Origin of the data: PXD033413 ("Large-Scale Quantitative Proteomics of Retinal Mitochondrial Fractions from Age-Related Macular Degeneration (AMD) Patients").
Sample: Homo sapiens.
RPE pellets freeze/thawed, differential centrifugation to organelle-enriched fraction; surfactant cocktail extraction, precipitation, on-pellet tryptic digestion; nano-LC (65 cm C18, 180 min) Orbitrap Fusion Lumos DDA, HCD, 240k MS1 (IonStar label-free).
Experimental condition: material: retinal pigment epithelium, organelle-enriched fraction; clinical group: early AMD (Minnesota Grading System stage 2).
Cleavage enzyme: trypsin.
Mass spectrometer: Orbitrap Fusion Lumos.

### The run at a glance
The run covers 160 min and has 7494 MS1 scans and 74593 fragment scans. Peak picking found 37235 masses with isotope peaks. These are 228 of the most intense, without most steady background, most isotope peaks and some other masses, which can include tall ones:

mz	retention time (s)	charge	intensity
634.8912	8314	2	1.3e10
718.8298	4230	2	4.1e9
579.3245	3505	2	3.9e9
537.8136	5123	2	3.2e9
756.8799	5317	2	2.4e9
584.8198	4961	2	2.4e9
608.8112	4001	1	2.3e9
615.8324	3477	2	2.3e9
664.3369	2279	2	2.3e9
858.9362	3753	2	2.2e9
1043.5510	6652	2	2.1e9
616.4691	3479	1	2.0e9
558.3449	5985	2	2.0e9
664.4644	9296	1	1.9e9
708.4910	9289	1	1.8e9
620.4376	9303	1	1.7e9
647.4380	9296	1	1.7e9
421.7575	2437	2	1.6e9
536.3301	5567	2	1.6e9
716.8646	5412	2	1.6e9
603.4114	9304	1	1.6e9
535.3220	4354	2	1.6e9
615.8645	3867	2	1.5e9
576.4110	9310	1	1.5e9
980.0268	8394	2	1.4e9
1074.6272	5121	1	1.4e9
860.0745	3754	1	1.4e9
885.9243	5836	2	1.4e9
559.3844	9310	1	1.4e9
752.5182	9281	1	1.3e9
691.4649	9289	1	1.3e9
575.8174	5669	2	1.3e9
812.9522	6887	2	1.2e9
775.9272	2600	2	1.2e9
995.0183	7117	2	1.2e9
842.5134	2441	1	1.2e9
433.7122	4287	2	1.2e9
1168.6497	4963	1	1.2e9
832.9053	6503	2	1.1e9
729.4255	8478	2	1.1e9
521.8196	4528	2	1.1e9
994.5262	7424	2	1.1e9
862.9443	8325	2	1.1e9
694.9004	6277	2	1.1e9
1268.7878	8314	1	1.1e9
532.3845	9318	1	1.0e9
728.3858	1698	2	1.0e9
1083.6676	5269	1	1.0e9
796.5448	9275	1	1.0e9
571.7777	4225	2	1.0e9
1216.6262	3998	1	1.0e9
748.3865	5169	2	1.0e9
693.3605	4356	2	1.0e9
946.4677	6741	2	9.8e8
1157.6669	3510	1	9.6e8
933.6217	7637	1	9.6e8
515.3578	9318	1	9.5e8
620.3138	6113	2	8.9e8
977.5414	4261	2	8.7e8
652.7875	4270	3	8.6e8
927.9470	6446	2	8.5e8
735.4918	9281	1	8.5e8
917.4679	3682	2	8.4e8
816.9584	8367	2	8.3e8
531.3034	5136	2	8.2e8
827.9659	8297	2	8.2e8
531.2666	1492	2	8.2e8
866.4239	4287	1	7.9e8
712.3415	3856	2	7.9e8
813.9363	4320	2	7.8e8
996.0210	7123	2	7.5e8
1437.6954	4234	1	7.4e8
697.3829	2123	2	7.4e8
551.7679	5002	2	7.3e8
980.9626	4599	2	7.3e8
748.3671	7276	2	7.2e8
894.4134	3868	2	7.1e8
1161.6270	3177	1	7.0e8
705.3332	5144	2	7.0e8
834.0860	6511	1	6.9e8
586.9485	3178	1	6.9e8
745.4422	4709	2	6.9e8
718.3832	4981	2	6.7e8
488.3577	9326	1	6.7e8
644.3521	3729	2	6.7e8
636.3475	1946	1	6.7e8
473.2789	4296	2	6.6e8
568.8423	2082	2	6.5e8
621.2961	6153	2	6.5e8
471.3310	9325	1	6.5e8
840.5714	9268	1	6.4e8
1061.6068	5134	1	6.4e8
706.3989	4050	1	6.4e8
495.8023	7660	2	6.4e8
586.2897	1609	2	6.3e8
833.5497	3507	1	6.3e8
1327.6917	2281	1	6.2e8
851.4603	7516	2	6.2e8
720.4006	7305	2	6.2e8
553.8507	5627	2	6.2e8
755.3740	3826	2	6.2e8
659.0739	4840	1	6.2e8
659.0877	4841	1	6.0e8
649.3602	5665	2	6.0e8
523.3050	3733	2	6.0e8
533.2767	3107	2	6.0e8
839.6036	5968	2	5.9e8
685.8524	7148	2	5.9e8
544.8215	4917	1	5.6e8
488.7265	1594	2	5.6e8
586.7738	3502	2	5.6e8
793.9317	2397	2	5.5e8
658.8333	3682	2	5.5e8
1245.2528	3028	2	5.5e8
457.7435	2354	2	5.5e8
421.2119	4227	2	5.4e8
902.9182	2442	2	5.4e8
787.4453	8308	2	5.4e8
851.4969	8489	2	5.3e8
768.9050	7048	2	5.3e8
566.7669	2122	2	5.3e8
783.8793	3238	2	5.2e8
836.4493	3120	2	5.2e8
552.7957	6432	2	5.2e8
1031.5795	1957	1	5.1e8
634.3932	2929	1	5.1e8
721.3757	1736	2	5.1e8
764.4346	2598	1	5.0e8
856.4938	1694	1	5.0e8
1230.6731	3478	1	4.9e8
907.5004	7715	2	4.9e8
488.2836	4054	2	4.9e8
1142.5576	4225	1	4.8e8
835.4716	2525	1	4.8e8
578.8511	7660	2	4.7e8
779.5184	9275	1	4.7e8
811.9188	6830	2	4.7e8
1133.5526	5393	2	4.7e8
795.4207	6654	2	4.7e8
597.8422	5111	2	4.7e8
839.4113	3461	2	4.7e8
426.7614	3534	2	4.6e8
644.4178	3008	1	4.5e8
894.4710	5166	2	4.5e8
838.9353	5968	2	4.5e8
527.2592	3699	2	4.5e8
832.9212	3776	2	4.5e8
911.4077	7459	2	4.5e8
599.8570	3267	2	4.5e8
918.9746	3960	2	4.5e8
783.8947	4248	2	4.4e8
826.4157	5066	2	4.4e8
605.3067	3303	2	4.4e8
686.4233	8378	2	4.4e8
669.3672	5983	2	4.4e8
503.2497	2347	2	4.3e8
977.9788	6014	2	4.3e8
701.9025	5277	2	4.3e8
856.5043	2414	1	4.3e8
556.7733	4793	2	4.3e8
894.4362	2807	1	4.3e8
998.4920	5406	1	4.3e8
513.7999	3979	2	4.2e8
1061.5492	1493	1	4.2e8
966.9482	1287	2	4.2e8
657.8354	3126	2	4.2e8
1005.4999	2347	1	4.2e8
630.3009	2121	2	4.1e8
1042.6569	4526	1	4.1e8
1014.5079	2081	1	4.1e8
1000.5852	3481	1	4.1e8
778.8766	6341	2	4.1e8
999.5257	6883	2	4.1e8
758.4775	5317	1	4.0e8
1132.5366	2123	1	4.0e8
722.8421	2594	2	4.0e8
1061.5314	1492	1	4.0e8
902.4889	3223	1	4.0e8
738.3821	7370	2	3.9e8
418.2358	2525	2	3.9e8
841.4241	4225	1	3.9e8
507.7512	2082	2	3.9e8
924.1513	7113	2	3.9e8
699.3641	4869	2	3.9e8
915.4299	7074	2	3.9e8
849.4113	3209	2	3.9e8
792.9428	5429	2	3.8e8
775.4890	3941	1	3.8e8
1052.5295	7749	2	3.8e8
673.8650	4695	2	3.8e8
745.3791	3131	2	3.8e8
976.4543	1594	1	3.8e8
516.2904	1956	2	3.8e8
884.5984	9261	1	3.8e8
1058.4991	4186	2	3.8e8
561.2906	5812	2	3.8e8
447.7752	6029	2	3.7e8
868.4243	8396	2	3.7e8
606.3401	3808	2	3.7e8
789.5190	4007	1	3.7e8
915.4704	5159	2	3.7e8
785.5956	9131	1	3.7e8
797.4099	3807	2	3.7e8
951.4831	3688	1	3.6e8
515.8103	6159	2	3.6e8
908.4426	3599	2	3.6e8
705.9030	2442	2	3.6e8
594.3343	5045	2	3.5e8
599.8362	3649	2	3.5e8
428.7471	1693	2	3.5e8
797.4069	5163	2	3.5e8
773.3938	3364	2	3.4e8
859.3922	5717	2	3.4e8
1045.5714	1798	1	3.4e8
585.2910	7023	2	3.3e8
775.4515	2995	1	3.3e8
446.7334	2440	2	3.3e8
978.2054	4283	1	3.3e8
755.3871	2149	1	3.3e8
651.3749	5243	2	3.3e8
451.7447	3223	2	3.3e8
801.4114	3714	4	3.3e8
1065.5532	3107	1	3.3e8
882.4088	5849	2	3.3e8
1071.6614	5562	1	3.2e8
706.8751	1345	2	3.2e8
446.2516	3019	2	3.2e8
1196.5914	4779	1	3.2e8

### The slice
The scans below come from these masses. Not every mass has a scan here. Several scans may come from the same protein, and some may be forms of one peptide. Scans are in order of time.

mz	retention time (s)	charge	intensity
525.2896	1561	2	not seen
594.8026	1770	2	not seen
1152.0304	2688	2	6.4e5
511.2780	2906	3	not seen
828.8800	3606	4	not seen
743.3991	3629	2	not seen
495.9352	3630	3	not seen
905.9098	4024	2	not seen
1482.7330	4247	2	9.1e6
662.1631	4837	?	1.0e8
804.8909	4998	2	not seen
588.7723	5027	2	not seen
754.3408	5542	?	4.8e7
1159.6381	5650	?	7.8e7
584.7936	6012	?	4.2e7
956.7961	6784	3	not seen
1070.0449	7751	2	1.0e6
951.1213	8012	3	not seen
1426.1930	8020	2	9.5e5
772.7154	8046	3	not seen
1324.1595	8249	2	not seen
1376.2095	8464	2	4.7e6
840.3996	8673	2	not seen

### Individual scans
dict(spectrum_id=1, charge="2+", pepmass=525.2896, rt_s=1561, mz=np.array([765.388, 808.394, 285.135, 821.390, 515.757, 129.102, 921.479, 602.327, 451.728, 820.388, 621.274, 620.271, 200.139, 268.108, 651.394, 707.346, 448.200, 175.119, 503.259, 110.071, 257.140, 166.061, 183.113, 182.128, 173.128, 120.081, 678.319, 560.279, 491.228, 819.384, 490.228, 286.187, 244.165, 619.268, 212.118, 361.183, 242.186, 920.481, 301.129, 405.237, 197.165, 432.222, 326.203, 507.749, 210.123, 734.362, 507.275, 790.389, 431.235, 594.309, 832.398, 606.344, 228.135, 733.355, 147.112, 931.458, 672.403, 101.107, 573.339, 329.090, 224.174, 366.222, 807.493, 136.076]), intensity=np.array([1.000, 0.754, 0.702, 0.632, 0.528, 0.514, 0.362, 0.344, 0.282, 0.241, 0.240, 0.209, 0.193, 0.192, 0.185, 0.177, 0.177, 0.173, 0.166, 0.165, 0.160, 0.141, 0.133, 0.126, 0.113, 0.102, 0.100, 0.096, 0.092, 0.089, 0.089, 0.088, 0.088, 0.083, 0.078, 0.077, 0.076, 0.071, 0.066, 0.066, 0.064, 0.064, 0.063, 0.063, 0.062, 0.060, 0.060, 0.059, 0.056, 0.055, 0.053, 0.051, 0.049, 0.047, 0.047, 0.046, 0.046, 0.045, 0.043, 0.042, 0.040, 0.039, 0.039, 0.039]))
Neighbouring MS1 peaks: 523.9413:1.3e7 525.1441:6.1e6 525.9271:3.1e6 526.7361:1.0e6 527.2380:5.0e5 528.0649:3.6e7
Candidate: KLTFEQQR
Probability: 0.99
Could also be: none found
Source protein: Cell cycle progression protein 1 (CCPG1, Q9ULG6)
Labelled peaks:
* 175.119 = y1
* 431.235 = y3
* 560.279 = y4
* 707.346 = y5
* 808.394 = y6
* 921.479 = y7
* 242.186 = b2
* 790.389 = y6-H2O
* 224.174 = b2-H2O
* 326.203 = b3-NH3
* 101.107 = a1
* 120.081 = immonium F

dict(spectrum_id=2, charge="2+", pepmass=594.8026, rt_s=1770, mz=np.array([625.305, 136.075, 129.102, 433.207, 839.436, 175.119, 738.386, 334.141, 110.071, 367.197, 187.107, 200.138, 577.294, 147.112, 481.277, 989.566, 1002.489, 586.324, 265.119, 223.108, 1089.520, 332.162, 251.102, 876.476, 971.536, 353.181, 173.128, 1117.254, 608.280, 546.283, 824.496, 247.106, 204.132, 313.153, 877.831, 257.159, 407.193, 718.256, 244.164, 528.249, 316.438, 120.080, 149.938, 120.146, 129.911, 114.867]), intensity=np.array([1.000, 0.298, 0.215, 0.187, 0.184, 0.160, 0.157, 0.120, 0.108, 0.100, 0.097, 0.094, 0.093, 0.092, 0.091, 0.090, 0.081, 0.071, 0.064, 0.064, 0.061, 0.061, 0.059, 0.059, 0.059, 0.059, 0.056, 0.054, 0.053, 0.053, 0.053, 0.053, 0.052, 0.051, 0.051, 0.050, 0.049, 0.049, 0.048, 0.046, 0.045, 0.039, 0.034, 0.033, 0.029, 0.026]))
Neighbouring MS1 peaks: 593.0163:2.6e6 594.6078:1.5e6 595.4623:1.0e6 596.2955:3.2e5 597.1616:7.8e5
Candidate: VSYTIPESHR
Probability: 0.99
Could also be: none found
Source protein: Membrane-associated phosphatidylinositol transfer protein 2 (PITPNM2, Q9BZ72)
Labelled peaks:
* 175.119 = y1
* 528.249 = y4
* 625.305 = y5
* 313.153 = y5++
* 738.386 = y6
* 839.436 = y7
* 1002.489 = y8
* 1089.520 = y9
* 187.107 = b2
* 608.280 = y5-NH3
* 332.162 = b3-H2O
* 433.207 = b4-H2O
* 546.283 = b5-H2O
* 223.108 = internal-SY-CO
* 247.106 = internal-YT-H2O
* 251.102 = internal-SY
* 265.119 = internal-YT
* 110.071 = immonium H
* 136.075 = immonium Y

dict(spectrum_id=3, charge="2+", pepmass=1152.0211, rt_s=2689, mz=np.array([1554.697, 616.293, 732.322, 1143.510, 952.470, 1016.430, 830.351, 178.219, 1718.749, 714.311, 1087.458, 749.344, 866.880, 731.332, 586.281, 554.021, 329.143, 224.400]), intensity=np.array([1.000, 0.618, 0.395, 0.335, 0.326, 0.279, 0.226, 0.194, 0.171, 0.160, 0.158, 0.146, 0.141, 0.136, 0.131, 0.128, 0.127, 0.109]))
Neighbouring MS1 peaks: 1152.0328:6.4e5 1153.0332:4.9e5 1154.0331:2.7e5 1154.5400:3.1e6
Candidate: QEAEKYPGAELAWC(cam)QEEHK
Probability: 0.90
Could also be: none found
Source protein: 2-oxoglutarate dehydrogenase-like, mitochondrial (OGDHL, Q9ULD0)
Labelled peaks:
* 830.351 = y6
* 1016.430 = y7
* 1087.458 = y8
* 1554.697 = y13
* 329.143 = b3
* 586.281 = b5
* 749.344 = b6
* 731.332 = b6-H2O
* 732.322 = b6-NH3
* 1143.510 = parent-NH3++

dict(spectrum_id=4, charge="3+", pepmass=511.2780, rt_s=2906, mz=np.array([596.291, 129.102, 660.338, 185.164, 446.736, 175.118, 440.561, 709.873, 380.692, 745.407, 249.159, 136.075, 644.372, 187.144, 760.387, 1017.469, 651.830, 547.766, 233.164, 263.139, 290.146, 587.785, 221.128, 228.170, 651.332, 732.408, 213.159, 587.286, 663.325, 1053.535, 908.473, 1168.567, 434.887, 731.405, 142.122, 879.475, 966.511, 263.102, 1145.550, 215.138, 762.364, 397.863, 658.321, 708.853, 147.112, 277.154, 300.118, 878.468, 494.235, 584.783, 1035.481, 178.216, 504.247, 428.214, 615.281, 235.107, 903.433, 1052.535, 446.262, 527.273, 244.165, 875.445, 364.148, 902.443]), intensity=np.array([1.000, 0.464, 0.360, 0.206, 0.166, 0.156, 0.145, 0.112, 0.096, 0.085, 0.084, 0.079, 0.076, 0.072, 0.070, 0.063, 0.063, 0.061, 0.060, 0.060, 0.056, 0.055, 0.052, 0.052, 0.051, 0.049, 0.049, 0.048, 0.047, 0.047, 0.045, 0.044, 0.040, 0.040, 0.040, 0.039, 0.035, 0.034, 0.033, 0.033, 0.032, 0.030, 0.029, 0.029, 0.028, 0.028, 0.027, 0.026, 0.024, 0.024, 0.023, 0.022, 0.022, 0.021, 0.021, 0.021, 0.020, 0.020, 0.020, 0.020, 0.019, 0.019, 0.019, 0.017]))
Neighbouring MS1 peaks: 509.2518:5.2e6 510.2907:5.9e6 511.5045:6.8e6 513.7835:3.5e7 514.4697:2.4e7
Candidate: IVKPSDIFGREDR
Probability: 0.99
Could also be: none found
Source protein: NADH dehydrogenase [ubiquinone] 1 alpha subcomplex subunit 9, mitochondrial (NDUFA9, Q16795)
Labelled peaks:
* 175.118 = y1
* 290.146 = y2
* 446.736 = y7++
* 504.247 = y8++
* 547.766 = y9++
* 596.291 = y10++
* 397.863 = y10+++
* 660.338 = y11++
* 440.561 = y11+++
* 709.873 = y12++
* 213.159 = b2
* 615.281 = y5-NH3
* 587.286 = y10-H2O++
* 651.332 = y11-H2O++
* 651.830 = y11-NH3++
* 185.164 = a2
* 228.170 = internal-VK
* 300.118 = internal-PSD
* 428.214 = internal-KPSD
* 587.785 = y10-H2O++ isotope

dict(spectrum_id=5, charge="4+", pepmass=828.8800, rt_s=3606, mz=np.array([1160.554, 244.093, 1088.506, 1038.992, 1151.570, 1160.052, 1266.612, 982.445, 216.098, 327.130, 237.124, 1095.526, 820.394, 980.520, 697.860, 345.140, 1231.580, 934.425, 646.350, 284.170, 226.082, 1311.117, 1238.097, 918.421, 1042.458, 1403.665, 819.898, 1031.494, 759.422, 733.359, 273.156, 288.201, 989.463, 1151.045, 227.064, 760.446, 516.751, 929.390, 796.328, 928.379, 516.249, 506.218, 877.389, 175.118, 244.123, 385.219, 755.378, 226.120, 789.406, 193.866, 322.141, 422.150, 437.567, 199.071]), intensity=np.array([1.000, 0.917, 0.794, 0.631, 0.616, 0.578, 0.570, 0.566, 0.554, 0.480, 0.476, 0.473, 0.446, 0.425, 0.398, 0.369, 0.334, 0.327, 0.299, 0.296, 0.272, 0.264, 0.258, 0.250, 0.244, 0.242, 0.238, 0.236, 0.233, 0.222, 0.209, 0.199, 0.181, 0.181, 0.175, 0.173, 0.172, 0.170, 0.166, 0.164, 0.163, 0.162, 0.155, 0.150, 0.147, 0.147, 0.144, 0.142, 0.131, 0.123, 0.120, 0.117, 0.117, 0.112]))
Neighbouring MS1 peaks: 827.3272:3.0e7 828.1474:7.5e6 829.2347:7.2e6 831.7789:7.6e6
Candidate: NETYGEGSGVEILENRPYTDGPGGSGQYTHK
Probability: 0.99
Could also be: none found
Source protein: Membrane-associated phosphatidylinositol transfer protein 2 (PITPNM2, Q9BZ72)
Labelled peaks:
* 284.170 = y2
* 385.219 = y3
* 226.120 = y5+++
* 733.359 = y6
* 820.394 = y7
* 934.425 = y9
* 1031.494 = y10
* 516.249 = y10++
* 1088.506 = y11
* 982.445 = y18++
* 1038.992 = y19++
* 1095.526 = y20++
* 1160.052 = y21++
* 1238.097 = y23++
* 244.093 = b2
* 345.140 = b3
* 1151.045 = y21-H2O++
* 226.082 = b2-H2O
* 227.064 = b2-NH3
* 327.130 = b3-H2O
* 216.098 = a2
* 322.141 = internal-TYG
* 516.751 = y10++ isotope
* 1160.554 = y21++ isotope

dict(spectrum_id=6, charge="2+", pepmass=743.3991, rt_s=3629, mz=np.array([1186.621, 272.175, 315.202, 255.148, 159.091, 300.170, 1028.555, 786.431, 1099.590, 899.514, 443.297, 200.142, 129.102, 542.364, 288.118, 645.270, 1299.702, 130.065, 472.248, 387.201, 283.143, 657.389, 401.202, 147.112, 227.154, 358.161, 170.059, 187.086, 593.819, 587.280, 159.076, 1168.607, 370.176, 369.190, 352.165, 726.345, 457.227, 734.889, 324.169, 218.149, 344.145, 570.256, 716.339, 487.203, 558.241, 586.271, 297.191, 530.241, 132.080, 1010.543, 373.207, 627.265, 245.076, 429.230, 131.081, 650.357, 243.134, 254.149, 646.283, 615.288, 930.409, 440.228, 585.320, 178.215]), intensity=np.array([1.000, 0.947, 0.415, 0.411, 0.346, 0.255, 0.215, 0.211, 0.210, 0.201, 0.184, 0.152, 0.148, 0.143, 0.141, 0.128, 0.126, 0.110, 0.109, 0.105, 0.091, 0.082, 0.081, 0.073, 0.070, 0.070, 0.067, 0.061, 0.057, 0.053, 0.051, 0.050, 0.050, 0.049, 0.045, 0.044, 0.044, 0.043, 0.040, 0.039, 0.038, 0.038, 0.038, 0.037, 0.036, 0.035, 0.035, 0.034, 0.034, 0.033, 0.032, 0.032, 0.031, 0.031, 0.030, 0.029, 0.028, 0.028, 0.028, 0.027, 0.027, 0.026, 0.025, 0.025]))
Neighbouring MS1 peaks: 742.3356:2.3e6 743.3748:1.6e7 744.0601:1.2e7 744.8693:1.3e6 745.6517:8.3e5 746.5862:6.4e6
Candidate: WLSAEIEDVKPAK
Probability: 0.99
Could also be: none found
Source protein: NADH dehydrogenase [ubiquinone] 1 alpha subcomplex subunit 9, mitochondrial (NDUFA9, Q16795)
Labelled peaks:
* 147.112 = y1
* 218.149 = y2
* 315.202 = y3
* 443.297 = y4
* 542.364 = y5
* 657.389 = y6
* 786.431 = y7
* 899.514 = y8
* 1028.555 = y9
* 1099.590 = y10
* 1186.621 = y11
* 593.819 = y11++
* 1299.702 = y12
* 650.357 = y12++
* 300.170 = b2
* 387.201 = b3
* 587.280 = b5
* 129.102 = y1-H2O
* 297.191 = y3-H2O
* 1010.543 = y9-H2O
* 1168.607 = y11-H2O
* 369.190 = b3-H2O
* 440.228 = b4-H2O
* 272.175 = a2
* 734.889 = parent-NH3++
* 131.081 = internal-SA-CO
* 159.076 = internal-SA
* 243.134 = internal-EI
* 245.076 = internal-ED
* 288.118 = internal-SAE
* 344.145 = internal-EDV
* 358.161 = internal-IED
* 401.202 = internal-LSAE
* 457.227 = internal-IEDV
* 487.203 = internal-EIED
* 159.091 = immonium W

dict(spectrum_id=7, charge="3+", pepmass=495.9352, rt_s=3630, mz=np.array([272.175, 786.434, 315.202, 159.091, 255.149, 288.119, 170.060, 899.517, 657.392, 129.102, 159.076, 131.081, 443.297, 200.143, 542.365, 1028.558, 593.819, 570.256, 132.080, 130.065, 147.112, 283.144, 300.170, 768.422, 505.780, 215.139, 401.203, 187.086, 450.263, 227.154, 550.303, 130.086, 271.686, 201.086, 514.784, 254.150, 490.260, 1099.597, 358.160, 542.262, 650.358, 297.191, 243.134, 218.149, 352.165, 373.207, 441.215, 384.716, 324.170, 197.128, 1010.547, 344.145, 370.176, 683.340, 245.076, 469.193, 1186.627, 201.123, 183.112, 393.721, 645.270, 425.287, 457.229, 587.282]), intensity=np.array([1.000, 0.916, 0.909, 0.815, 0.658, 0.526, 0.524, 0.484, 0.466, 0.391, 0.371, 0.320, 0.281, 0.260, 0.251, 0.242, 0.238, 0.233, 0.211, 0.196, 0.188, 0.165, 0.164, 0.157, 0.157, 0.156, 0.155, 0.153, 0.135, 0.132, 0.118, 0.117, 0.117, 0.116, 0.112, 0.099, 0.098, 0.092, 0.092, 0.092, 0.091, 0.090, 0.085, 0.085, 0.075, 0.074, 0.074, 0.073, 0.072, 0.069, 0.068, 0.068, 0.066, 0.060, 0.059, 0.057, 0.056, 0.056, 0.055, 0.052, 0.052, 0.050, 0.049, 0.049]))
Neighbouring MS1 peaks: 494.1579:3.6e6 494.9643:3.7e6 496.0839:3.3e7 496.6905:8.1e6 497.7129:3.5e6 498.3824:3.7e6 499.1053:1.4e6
The same neutral mass as scan 6, in a different charge state and at about the same time. Recurring here: that scan's y6, y7, y8, y9, y10, y11, y11++ and y12++.
Candidate: WLSAEIEDVKPAK
Probability: 0.99
Could also be: none found
Source protein: NADH dehydrogenase [ubiquinone] 1 alpha subcomplex subunit 9, mitochondrial (NDUFA9, Q16795)
Labelled peaks:
* 147.112 = y1
* 218.149 = y2
* 315.202 = y3
* 443.297 = y4
* 542.365 = y5
* 271.686 = y5++
* 657.392 = y6
* 786.434 = y7
* 393.721 = y7++
* 899.517 = y8
* 450.263 = y8++
* 1028.558 = y9
* 514.784 = y9++
* 1099.597 = y10
* 550.303 = y10++
* 1186.627 = y11
* 593.819 = y11++
* 650.358 = y12++
* 300.170 = b2
* 587.282 = b5
* 129.102 = y1-H2O
* 130.086 = y1-NH3
* 201.123 = y2-NH3
* 297.191 = y3-H2O
* 425.287 = y4-H2O
* 768.422 = y7-H2O
* 384.716 = y7-H2O++
* 1010.547 = y9-H2O
* 505.780 = y9-H2O++
* 272.175 = a2
* 490.260 = parent-NH3+++
* 131.081 = internal-SA-CO
* 159.076 = internal-SA
* 201.086 = internal-AE
* 215.139 = internal-EI-CO
* 243.134 = internal-EI
* 245.076 = internal-ED
* 288.119 = internal-SAE
* 344.145 = internal-EDV
* 358.160 = internal-IED
* 401.203 = internal-LSAE
* 457.229 = internal-IEDV
* 159.091 = immonium W

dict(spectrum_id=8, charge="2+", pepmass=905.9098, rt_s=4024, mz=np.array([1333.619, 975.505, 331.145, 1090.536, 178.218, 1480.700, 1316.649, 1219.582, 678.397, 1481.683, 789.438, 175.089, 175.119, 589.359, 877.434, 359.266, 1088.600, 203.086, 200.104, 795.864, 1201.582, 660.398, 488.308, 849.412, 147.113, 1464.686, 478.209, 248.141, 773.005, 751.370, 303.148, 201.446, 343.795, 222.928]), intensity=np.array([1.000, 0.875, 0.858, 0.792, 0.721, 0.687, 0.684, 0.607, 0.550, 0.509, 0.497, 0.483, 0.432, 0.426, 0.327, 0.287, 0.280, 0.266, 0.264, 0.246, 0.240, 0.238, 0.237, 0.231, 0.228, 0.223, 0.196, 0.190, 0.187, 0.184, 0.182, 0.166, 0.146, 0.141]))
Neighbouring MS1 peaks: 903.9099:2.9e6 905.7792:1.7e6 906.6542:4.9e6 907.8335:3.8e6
Candidate: MAQFNEDGEEATELVK
Probability: 0.99
Could also be: none found
Source protein: Membrane-associated phosphatidylinositol transfer protein 2 (PITPNM2, Q9BZ72)
Labelled peaks:
* 147.113 = y1
* 359.266 = y3
* 488.308 = y4
* 589.359 = y5
* 660.398 = y6
* 789.438 = y7
* 975.505 = y9
* 1090.536 = y10
* 1219.582 = y11
* 1333.619 = y12
* 1480.700 = y13
* 203.086 = b2
* 331.145 = b3
* 478.209 = b4
* 1201.582 = y11-H2O
* 795.864 = y14-H2O++
* 175.089 = a2
* 303.148 = a3
* 200.104 = internal-AQ

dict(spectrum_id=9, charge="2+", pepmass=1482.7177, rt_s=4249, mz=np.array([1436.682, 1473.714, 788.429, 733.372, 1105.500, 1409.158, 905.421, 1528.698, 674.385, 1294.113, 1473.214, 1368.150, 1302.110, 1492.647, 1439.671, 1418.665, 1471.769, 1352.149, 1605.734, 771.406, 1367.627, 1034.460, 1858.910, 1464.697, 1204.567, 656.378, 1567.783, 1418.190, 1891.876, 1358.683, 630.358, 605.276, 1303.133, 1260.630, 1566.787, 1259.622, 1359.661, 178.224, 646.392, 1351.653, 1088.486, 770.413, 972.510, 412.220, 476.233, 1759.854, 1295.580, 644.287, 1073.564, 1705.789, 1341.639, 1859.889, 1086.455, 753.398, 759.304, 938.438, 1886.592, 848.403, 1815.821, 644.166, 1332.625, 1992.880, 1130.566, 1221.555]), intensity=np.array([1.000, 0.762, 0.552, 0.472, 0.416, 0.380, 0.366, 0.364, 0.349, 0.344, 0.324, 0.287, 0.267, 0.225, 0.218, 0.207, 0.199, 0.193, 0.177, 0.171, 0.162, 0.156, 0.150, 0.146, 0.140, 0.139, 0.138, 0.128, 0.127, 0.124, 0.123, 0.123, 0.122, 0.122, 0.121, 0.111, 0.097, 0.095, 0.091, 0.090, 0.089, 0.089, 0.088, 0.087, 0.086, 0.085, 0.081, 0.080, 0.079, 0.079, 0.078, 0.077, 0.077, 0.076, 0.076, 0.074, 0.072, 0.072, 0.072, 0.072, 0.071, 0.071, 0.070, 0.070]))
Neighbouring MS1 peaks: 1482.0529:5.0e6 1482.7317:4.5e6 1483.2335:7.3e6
Candidate: unassigned
A peptide near this m/z would explain some peaks: KTFPTVNPSTGEVIC(cam)QVAEGDKEDVDK (2+), giving y4 476.233, y5 605.276, b6 674.385, y6 733.372, b7 788.429, y7 848.403, y8 905.421, b9 972.510, y9 1034.460, b10 1073.564, y10 1105.500, y11 1204.567, b12 1259.622, y12 1332.625, y14 1605.734

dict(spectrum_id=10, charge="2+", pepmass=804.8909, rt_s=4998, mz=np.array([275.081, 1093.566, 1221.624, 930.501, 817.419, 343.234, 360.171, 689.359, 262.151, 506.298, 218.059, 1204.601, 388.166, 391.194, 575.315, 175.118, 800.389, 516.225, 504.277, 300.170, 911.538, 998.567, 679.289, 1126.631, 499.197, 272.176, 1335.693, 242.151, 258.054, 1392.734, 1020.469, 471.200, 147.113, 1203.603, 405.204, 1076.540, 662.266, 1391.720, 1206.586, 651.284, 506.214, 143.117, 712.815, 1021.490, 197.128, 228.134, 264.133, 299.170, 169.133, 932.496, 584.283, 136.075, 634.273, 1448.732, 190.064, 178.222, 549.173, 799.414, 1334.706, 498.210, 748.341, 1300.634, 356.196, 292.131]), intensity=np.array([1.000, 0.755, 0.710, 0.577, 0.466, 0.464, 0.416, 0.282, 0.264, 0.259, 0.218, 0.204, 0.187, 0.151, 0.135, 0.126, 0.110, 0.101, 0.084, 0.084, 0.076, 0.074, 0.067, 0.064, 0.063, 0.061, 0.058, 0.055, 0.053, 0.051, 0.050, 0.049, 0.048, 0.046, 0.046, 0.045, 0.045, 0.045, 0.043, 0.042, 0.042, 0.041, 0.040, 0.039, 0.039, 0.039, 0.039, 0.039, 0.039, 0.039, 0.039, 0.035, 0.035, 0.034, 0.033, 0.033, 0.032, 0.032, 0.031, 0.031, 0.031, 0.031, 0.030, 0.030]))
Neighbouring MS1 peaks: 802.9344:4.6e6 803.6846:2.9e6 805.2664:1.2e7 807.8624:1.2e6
Candidate: C(cam)GGIQYLQNAIESR
Probability: 0.99
Could also be: none found
Source protein: Unconventional myosin-VI (MYO6, Q9UM54)
Labelled peaks:
* 175.118 = y1
* 262.151 = y2
* 391.194 = y3
* 504.277 = y4
* 575.315 = y5
* 689.359 = y6
* 817.419 = y7
* 930.501 = y8
* 1093.566 = y9
* 1221.624 = y10
* 1334.706 = y11
* 1391.720 = y12
* 218.059 = b2
* 275.081 = b3
* 388.166 = b4
* 516.225 = b5
* 679.289 = b6
* 799.414 = y7-H2O
* 800.389 = y7-NH3
* 1076.540 = y9-NH3
* 1203.603 = y10-H2O
* 1204.601 = y10-NH3
* 498.210 = b5-H2O
* 499.197 = b5-NH3
* 662.266 = b6-NH3
* 190.064 = a2
* 360.171 = a4
* 228.134 = internal-GGI
* 242.151 = internal-IQ
* 264.133 = internal-QY-CO
* 292.131 = internal-QY
* 299.170 = internal-GIQ
* 356.196 = internal-LQN
* 136.075 = immonium Y
* 1392.734 = y12 isotope

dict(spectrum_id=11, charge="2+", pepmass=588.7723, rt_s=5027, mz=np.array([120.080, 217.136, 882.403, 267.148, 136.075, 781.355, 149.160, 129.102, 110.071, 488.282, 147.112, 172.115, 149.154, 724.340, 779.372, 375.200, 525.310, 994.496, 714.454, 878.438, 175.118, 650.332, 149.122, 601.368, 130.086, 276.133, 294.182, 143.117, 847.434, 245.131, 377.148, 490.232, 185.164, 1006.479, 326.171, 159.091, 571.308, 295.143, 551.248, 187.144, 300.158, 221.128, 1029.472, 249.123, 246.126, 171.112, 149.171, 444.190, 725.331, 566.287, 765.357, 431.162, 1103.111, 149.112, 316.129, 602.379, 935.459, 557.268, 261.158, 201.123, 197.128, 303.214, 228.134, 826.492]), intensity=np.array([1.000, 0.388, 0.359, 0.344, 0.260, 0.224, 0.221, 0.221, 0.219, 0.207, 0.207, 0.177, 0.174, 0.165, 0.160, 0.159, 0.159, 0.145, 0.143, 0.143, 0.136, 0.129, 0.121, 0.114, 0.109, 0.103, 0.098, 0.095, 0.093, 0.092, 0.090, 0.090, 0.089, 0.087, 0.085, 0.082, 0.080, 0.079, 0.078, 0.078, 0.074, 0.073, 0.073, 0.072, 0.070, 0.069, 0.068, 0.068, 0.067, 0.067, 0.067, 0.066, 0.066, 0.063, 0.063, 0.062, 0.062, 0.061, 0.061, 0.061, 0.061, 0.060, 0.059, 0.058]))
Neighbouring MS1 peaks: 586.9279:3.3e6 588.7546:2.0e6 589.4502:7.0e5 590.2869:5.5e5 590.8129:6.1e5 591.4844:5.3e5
Candidate: FFTGPMSDFK
Probability: 0.99
Could also be: none found
Source protein: Mineralization regulator ANKH (ANKH, Q9HCJ1)
Labelled peaks:
* 147.112 = y1
* 294.182 = y2
* 724.340 = y6
* 781.355 = y7
* 882.403 = y8
* 1029.472 = y9
* 295.143 = b2
* 129.102 = y1-H2O
* 130.086 = y1-NH3
* 267.148 = a2
* 431.162 = internal-PMSD
* 120.080 = immonium F
Apparently also in the isolation window: EGFQLLLNNK (2+), giving y2 261.158, y3 375.200, y4 488.282, y5 601.368, y6 714.454

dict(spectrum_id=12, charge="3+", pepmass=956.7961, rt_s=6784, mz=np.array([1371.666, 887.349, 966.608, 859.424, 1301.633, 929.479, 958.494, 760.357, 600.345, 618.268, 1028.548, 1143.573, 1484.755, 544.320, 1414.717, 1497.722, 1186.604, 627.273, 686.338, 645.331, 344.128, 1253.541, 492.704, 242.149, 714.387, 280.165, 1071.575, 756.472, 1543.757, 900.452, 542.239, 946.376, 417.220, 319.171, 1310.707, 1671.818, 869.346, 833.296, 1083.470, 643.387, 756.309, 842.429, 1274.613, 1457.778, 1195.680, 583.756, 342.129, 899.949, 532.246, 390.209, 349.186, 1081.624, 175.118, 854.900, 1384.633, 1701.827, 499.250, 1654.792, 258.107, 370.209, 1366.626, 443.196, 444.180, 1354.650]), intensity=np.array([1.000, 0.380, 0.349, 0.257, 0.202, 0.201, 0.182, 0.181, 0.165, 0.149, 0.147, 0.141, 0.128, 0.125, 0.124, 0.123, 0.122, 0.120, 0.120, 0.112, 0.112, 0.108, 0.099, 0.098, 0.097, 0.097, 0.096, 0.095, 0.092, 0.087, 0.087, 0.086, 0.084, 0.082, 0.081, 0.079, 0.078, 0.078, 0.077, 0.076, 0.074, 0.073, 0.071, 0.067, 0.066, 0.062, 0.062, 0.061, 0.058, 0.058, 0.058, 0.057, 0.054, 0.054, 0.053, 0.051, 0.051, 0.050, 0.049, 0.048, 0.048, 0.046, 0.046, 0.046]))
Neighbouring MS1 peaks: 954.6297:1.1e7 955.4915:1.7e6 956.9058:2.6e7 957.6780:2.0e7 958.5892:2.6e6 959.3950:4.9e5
Candidate: C(cam)QTHQTMPVTSILPMDVSQNPLASGR
Probability: 0.99
Could also be: none found
Source protein: Visual pigment-like receptor peropsin (RRH, O14718)
Labelled peaks:
* 175.118 = y1
* 319.171 = y3
* 390.209 = y4
* 600.345 = y6
* 714.387 = y7
* 929.479 = y9
* 1028.548 = y10
* 1143.573 = y11
* 1274.613 = y12
* 1371.666 = y13
* 686.338 = y13++
* 1484.755 = y14
* 756.309 = b6
* 887.349 = b7
* 444.180 = b7++
* 492.704 = b8++
* 1083.470 = b9
* 542.239 = b9++
* 1384.633 = b12
* 1497.722 = b13
* 349.186 = y7-NH3++
* 1354.650 = y13-NH3
* 869.346 = b7-H2O
* 583.756 = b10-H2O++
* 1253.541 = b11-H2O
* 627.273 = b11-H2O++
* 1366.626 = b12-H2O
* 854.900 = b15-NH3++
* 344.128 = internal-PMD
* 443.196 = internal-PMDV

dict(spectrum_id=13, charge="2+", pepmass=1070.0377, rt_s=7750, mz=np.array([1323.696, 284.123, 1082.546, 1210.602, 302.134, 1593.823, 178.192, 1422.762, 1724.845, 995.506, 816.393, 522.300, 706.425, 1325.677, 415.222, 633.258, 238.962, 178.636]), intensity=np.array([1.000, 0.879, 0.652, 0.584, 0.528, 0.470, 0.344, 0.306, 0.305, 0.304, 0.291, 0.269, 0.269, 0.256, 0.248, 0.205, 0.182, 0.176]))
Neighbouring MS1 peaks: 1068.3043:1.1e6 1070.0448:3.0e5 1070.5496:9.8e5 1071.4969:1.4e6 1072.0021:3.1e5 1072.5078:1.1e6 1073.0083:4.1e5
Candidate: DSVIMGNVLQSSSDAIYLAR
Probability: 0.99
Could also be: none found
Source protein: 3-ketoacyl-CoA thiolase, mitochondrial (ACAA2, P42765)
Labelled peaks:
* 522.300 = y4
* 706.425 = y6
* 995.506 = y9
* 1082.546 = y10
* 1210.602 = y11
* 1323.696 = y12
* 1422.762 = y13
* 1593.823 = y15
* 1724.845 = y16
* 302.134 = b3
* 415.222 = b4
* 816.393 = b8
* 284.123 = b3-H2O

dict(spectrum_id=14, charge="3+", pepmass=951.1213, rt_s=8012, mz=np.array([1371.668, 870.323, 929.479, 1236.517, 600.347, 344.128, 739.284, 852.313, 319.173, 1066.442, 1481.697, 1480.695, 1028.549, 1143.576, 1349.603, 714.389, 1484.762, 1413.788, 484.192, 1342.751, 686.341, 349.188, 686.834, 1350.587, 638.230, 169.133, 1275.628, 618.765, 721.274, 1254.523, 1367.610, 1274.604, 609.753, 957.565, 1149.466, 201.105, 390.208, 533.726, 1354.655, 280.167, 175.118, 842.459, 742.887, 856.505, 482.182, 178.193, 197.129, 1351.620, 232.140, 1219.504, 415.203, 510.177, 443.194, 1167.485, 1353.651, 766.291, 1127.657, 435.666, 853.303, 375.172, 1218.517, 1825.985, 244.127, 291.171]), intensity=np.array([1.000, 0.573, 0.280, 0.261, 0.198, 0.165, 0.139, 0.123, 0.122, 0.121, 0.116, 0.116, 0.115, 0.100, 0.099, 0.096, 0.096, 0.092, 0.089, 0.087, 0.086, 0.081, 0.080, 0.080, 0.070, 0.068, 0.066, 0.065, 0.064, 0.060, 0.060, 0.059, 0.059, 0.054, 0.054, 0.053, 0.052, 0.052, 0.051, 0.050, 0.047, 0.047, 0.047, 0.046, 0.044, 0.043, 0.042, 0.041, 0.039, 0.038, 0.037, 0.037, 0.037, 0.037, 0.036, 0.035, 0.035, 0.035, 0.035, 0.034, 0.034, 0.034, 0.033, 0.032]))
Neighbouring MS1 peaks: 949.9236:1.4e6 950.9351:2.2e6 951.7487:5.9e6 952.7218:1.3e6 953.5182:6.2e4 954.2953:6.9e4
Relative to scan 12, the neutral mass is about 17.02 Da lighter. Recurring here: scan 12's y6, y7, y9, y10, y11, y13, y13++ and y14. Moved by the same mass, divided by the ion's charge: that scan's b6 to 739.284, b7 to 870.323, b7++ to 435.666, b8++ to 484.192, b9 to 1066.442.
Candidate: C(pyrocam)QTHQTMPVTSILPMDVSQNPLASGR
Probability: 0.70
Could also be: none found
Source protein: Visual pigment-like receptor peropsin (RRH, O14718), if the peptide is right
Labelled peaks:
* 175.118 = y1
* 232.140 = y2
* 319.173 = y3
* 390.208 = y4
* 600.347 = y6
* 714.389 = y7
* 929.479 = y9
* 1028.549 = y10
* 1143.576 = y11
* 1371.668 = y13
* 686.341 = y13++
* 1484.762 = y14
* 742.887 = y14++
* 510.177 = b4
* 638.230 = b5
* 739.284 = b6
* 870.323 = b7
* 435.666 = b7++
* 484.192 = b8++
* 1066.442 = b9
* 533.726 = b9++
* 1167.485 = b10
* 1254.523 = b11
* 1367.610 = b12
* 1480.695 = b13
* 349.188 = y7-NH3++
* 1353.651 = y13-H2O
* 721.274 = b6-H2O
* 852.313 = b7-H2O
* 853.303 = b7-NH3
* 1236.517 = b11-H2O
* 618.765 = b11-H2O++
* 1349.603 = b12-H2O
* 1350.587 = b12-NH3
* 482.182 = a4
* 169.133 = internal-PV-CO
* 197.129 = internal-PV
* 344.128 = internal-PMD
* 443.194 = internal-PMDV
* 1354.655 = y13-H2O isotope
* 1481.697 = b13 isotope

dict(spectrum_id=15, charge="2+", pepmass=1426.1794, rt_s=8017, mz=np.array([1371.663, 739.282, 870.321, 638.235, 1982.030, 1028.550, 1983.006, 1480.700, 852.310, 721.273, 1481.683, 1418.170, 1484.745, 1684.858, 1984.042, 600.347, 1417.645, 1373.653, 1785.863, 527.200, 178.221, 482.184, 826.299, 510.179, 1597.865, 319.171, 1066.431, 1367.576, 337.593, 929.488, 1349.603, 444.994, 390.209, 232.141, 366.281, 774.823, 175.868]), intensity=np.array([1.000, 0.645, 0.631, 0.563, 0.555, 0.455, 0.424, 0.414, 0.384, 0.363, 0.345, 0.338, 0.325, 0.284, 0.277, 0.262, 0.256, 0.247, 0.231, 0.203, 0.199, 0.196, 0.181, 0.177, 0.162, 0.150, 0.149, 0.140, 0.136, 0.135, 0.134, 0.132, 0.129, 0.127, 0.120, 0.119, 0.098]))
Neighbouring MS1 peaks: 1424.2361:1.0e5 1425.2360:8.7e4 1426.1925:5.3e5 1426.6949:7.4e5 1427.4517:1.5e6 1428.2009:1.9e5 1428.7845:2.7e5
Candidate: C(cam)QTHQ(-nh3)TMPVTSILPMDVSQNPLASGR
Probability: 0.45
Could also be: C(cam)Q(-nh3)THQTMPVTSILPMDVSQNPLASGR (0.30)
The site of the modification is ambiguous.
Source protein: Visual pigment-like receptor peropsin (RRH, O14718), if the peptide is right
Labelled peaks (top candidate):
* 232.141 = y2
* 319.171 = y3
* 390.209 = y4
* 600.347 = y6
* 929.488 = y9
* 1028.550 = y10
* 1371.663 = y13
* 1484.745 = y14
* 1597.865 = y15
* 1684.858 = y16
* 1982.030 = y19
* 527.200 = b4
* 638.235 = b5
* 739.282 = b6
* 870.321 = b7
* 1066.431 = b9
* 1480.700 = b13
* 510.179 = b4-NH3
* 721.273 = b6-H2O
* 852.310 = b7-H2O
* 1349.603 = b12-H2O
* 1417.645 = parent-NH3++

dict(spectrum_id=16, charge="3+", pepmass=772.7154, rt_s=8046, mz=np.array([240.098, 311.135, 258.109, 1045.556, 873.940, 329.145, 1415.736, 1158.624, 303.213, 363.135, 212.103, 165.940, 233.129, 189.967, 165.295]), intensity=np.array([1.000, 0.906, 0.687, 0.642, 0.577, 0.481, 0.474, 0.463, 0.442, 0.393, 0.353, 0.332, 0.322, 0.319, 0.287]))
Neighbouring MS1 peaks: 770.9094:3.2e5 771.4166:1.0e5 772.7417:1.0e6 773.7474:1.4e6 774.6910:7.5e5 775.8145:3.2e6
Candidate: EQALQEAMEQLEQ(deam)LELERK
Probability: 0.80
Could also be: none found
Source protein: Switch-associated protein 70 (SWAP70, Q9UH65), if the peptide is right
Labelled peaks:
* 303.213 = y2
* 1045.556 = y8
* 1415.736 = y11
* 873.940 = y14++
* 258.109 = b2
* 329.145 = b3
* 240.098 = b2-H2O
* 311.135 = b3-H2O

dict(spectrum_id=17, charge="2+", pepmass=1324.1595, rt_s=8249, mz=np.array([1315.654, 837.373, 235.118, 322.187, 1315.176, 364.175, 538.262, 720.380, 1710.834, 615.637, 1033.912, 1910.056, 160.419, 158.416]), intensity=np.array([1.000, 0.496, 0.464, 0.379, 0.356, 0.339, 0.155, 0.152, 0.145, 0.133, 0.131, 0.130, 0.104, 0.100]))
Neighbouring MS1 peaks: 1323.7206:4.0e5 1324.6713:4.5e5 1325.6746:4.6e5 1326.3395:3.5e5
Candidate: HPFASVVAQEVFQSGIIPSDTDFR
Probability: 0.60
Could also be: none found
Source protein: Endoplasmic reticulum metallopeptidase 1 (ERMP1, Q7Z2K6), if the peptide is right
Labelled peaks:
* 322.187 = y2
* 538.262 = y4
* 837.373 = y7
* 1710.834 = y15
* 235.118 = b2
* 364.175 = b3-H2O
* 720.380 = b7-H2O
* 1315.654 = parent-NH3++

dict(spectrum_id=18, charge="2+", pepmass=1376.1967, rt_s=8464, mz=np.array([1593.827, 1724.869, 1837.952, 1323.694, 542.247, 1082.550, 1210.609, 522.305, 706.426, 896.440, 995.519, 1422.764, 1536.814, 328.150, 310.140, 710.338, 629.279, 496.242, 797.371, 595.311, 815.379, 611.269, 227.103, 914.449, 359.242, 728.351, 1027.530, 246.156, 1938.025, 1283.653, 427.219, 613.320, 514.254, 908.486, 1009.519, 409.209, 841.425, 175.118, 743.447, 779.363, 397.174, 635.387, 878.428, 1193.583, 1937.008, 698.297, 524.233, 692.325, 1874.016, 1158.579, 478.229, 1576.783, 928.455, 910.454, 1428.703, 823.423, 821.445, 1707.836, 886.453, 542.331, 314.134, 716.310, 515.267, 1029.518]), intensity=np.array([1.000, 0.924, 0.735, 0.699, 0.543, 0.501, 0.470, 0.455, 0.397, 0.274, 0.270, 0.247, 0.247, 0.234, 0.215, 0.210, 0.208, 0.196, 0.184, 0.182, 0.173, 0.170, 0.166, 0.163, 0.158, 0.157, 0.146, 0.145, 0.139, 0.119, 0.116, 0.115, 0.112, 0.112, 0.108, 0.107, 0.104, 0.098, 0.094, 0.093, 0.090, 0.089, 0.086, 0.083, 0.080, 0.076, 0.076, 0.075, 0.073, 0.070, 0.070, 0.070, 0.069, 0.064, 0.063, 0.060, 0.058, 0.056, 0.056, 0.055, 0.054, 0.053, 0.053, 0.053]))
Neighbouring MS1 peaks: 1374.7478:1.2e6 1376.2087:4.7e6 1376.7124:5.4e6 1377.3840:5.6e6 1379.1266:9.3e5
Against scan 13, the neutral mass is about 612.32 Da heavier. Shared peaks include that scan's y6, y9, y10, y11, y12, y13, y15 and y16. Moved by the same mass: scan 13's b3 to 914.449 (b9 here), b4 to 1027.530 (b10 here), b8 to 1428.703 (b14 here).
Candidate: VSPETVDSVIMGNVLQSSSDAIYLAR
Probability: 0.99
Could also be: none found
Source protein: 3-ketoacyl-CoA thiolase, mitochondrial (ACAA2, P42765)
Labelled peaks:
* 175.118 = y1
* 246.156 = y2
* 359.242 = y3
* 522.305 = y4
* 635.387 = y5
* 706.426 = y6
* 908.486 = y8
* 995.519 = y9
* 1082.550 = y10
* 1210.609 = y11
* 1323.694 = y12
* 1422.764 = y13
* 1536.814 = y14
* 1593.827 = y15
* 1724.869 = y16
* 1837.952 = y17
* 1937.008 = y18
* 514.254 = b5
* 613.320 = b6
* 728.351 = b7
* 815.379 = b8
* 914.449 = b9
* 1027.530 = b10
* 1158.579 = b11
* 1428.703 = b14
* 1193.583 = y11-NH3
* 1707.836 = y16-NH3
* 496.242 = b5-H2O
* 595.311 = b6-H2O
* 710.338 = b7-H2O
* 797.371 = b8-H2O
* 896.440 = b9-H2O
* 1009.519 = b10-H2O
* 886.453 = a9
* 227.103 = internal-PE
* 310.140 = internal-PET-H2O
* 314.134 = internal-SPE
* 328.150 = internal-PET
* 427.219 = internal-PETV
* 542.247 = internal-PETVD
* 629.279 = internal-PETVDS
* 1938.025 = y18 isotope

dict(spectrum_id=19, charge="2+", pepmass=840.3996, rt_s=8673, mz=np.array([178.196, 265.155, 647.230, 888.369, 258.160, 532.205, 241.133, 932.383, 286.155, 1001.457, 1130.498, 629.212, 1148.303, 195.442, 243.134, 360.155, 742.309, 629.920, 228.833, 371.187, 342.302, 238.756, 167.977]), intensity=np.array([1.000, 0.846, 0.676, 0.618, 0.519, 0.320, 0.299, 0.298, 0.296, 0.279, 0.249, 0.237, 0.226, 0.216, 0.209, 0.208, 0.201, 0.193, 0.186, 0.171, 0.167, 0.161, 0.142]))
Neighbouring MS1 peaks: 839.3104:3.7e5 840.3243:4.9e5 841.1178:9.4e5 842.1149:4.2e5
Candidate: EDLEC(cam)LIQEQM(ox)KK
Probability: 0.90
Could also be: none found
Source protein: Gamma-adducin (ADD3, Q9UEY8)
Labelled peaks:
* 647.230 = b5
* 1001.457 = b8
* 1130.498 = b9
* 629.212 = b5-H2O
* 742.309 = b6-H2O

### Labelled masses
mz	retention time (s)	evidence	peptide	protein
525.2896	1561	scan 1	KLTFEQQR	CCPG1
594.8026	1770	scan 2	VSYTIPESHR	PITPNM2
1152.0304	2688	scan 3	QEAEKYPGAELAWC(cam)QEEHK	OGDHL
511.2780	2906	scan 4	IVKPSDIFGREDR	NDUFA9
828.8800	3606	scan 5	NETYGEGSGVEILENRPYTDGPGGSGQYTHK	PITPNM2
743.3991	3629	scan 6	WLSAEIEDVKPAK	NDUFA9
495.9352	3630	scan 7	WLSAEIEDVKPAK	NDUFA9
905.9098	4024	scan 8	MAQFNEDGEEATELVK	PITPNM2
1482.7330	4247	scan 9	no label	-
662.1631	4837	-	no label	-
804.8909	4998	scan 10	C(cam)GGIQYLQNAIESR	MYO6
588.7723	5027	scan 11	FFTGPMSDFK	ANKH
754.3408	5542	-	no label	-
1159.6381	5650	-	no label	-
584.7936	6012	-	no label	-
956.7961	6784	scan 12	C(cam)QTHQTMPVTSILPMDVSQNPLASGR	RRH
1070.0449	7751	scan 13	DSVIMGNVLQSSSDAIYLAR	ACAA2
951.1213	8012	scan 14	C(pyrocam)QTHQTMPVTSILPMDVSQNPLASGR (uncertain)	RRH, if the peptide is right
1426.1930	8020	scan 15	C(cam)QTHQ(-nh3)TMPVTSILPMDVSQNPLASGR (only a guess)	RRH, if the peptide is right
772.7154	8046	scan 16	EQALQEAMEQLEQ(deam)LELERK (uncertain)	SWAP70, if the peptide is right
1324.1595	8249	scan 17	HPFASVVAQEVFQSGIIPSDTDFR (uncertain)	ERMP1, if the peptide is right
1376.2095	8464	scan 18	VSPETVDSVIMGNVLQSSSDAIYLAR	ACAA2
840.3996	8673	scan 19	EDLEC(cam)LIQEQM(ox)KK	ADD3

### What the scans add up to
- Scans 2, 5 and 8: 3 peptides of Membrane-associated phosphatidylinositol transfer protein 2 (PITPNM2, Q9BZ72). These scans cover residues 31-61, 257-272 and 1066-1075 of its 1349 residues.
- Scans 4, 6 and 7: 2 peptides of NADH dehydrogenase [ubiquinone] 1 alpha subcomplex subunit 9, mitochondrial (NDUFA9, Q16795). These scans cover residues 200-212 and 361-373 of its 377 residues.
- Scans 13 and 18: 2 peptides of 3-ketoacyl-CoA thiolase, mitochondrial (ACAA2, P42765). These scans cover residues 46-71 of its 397 residues.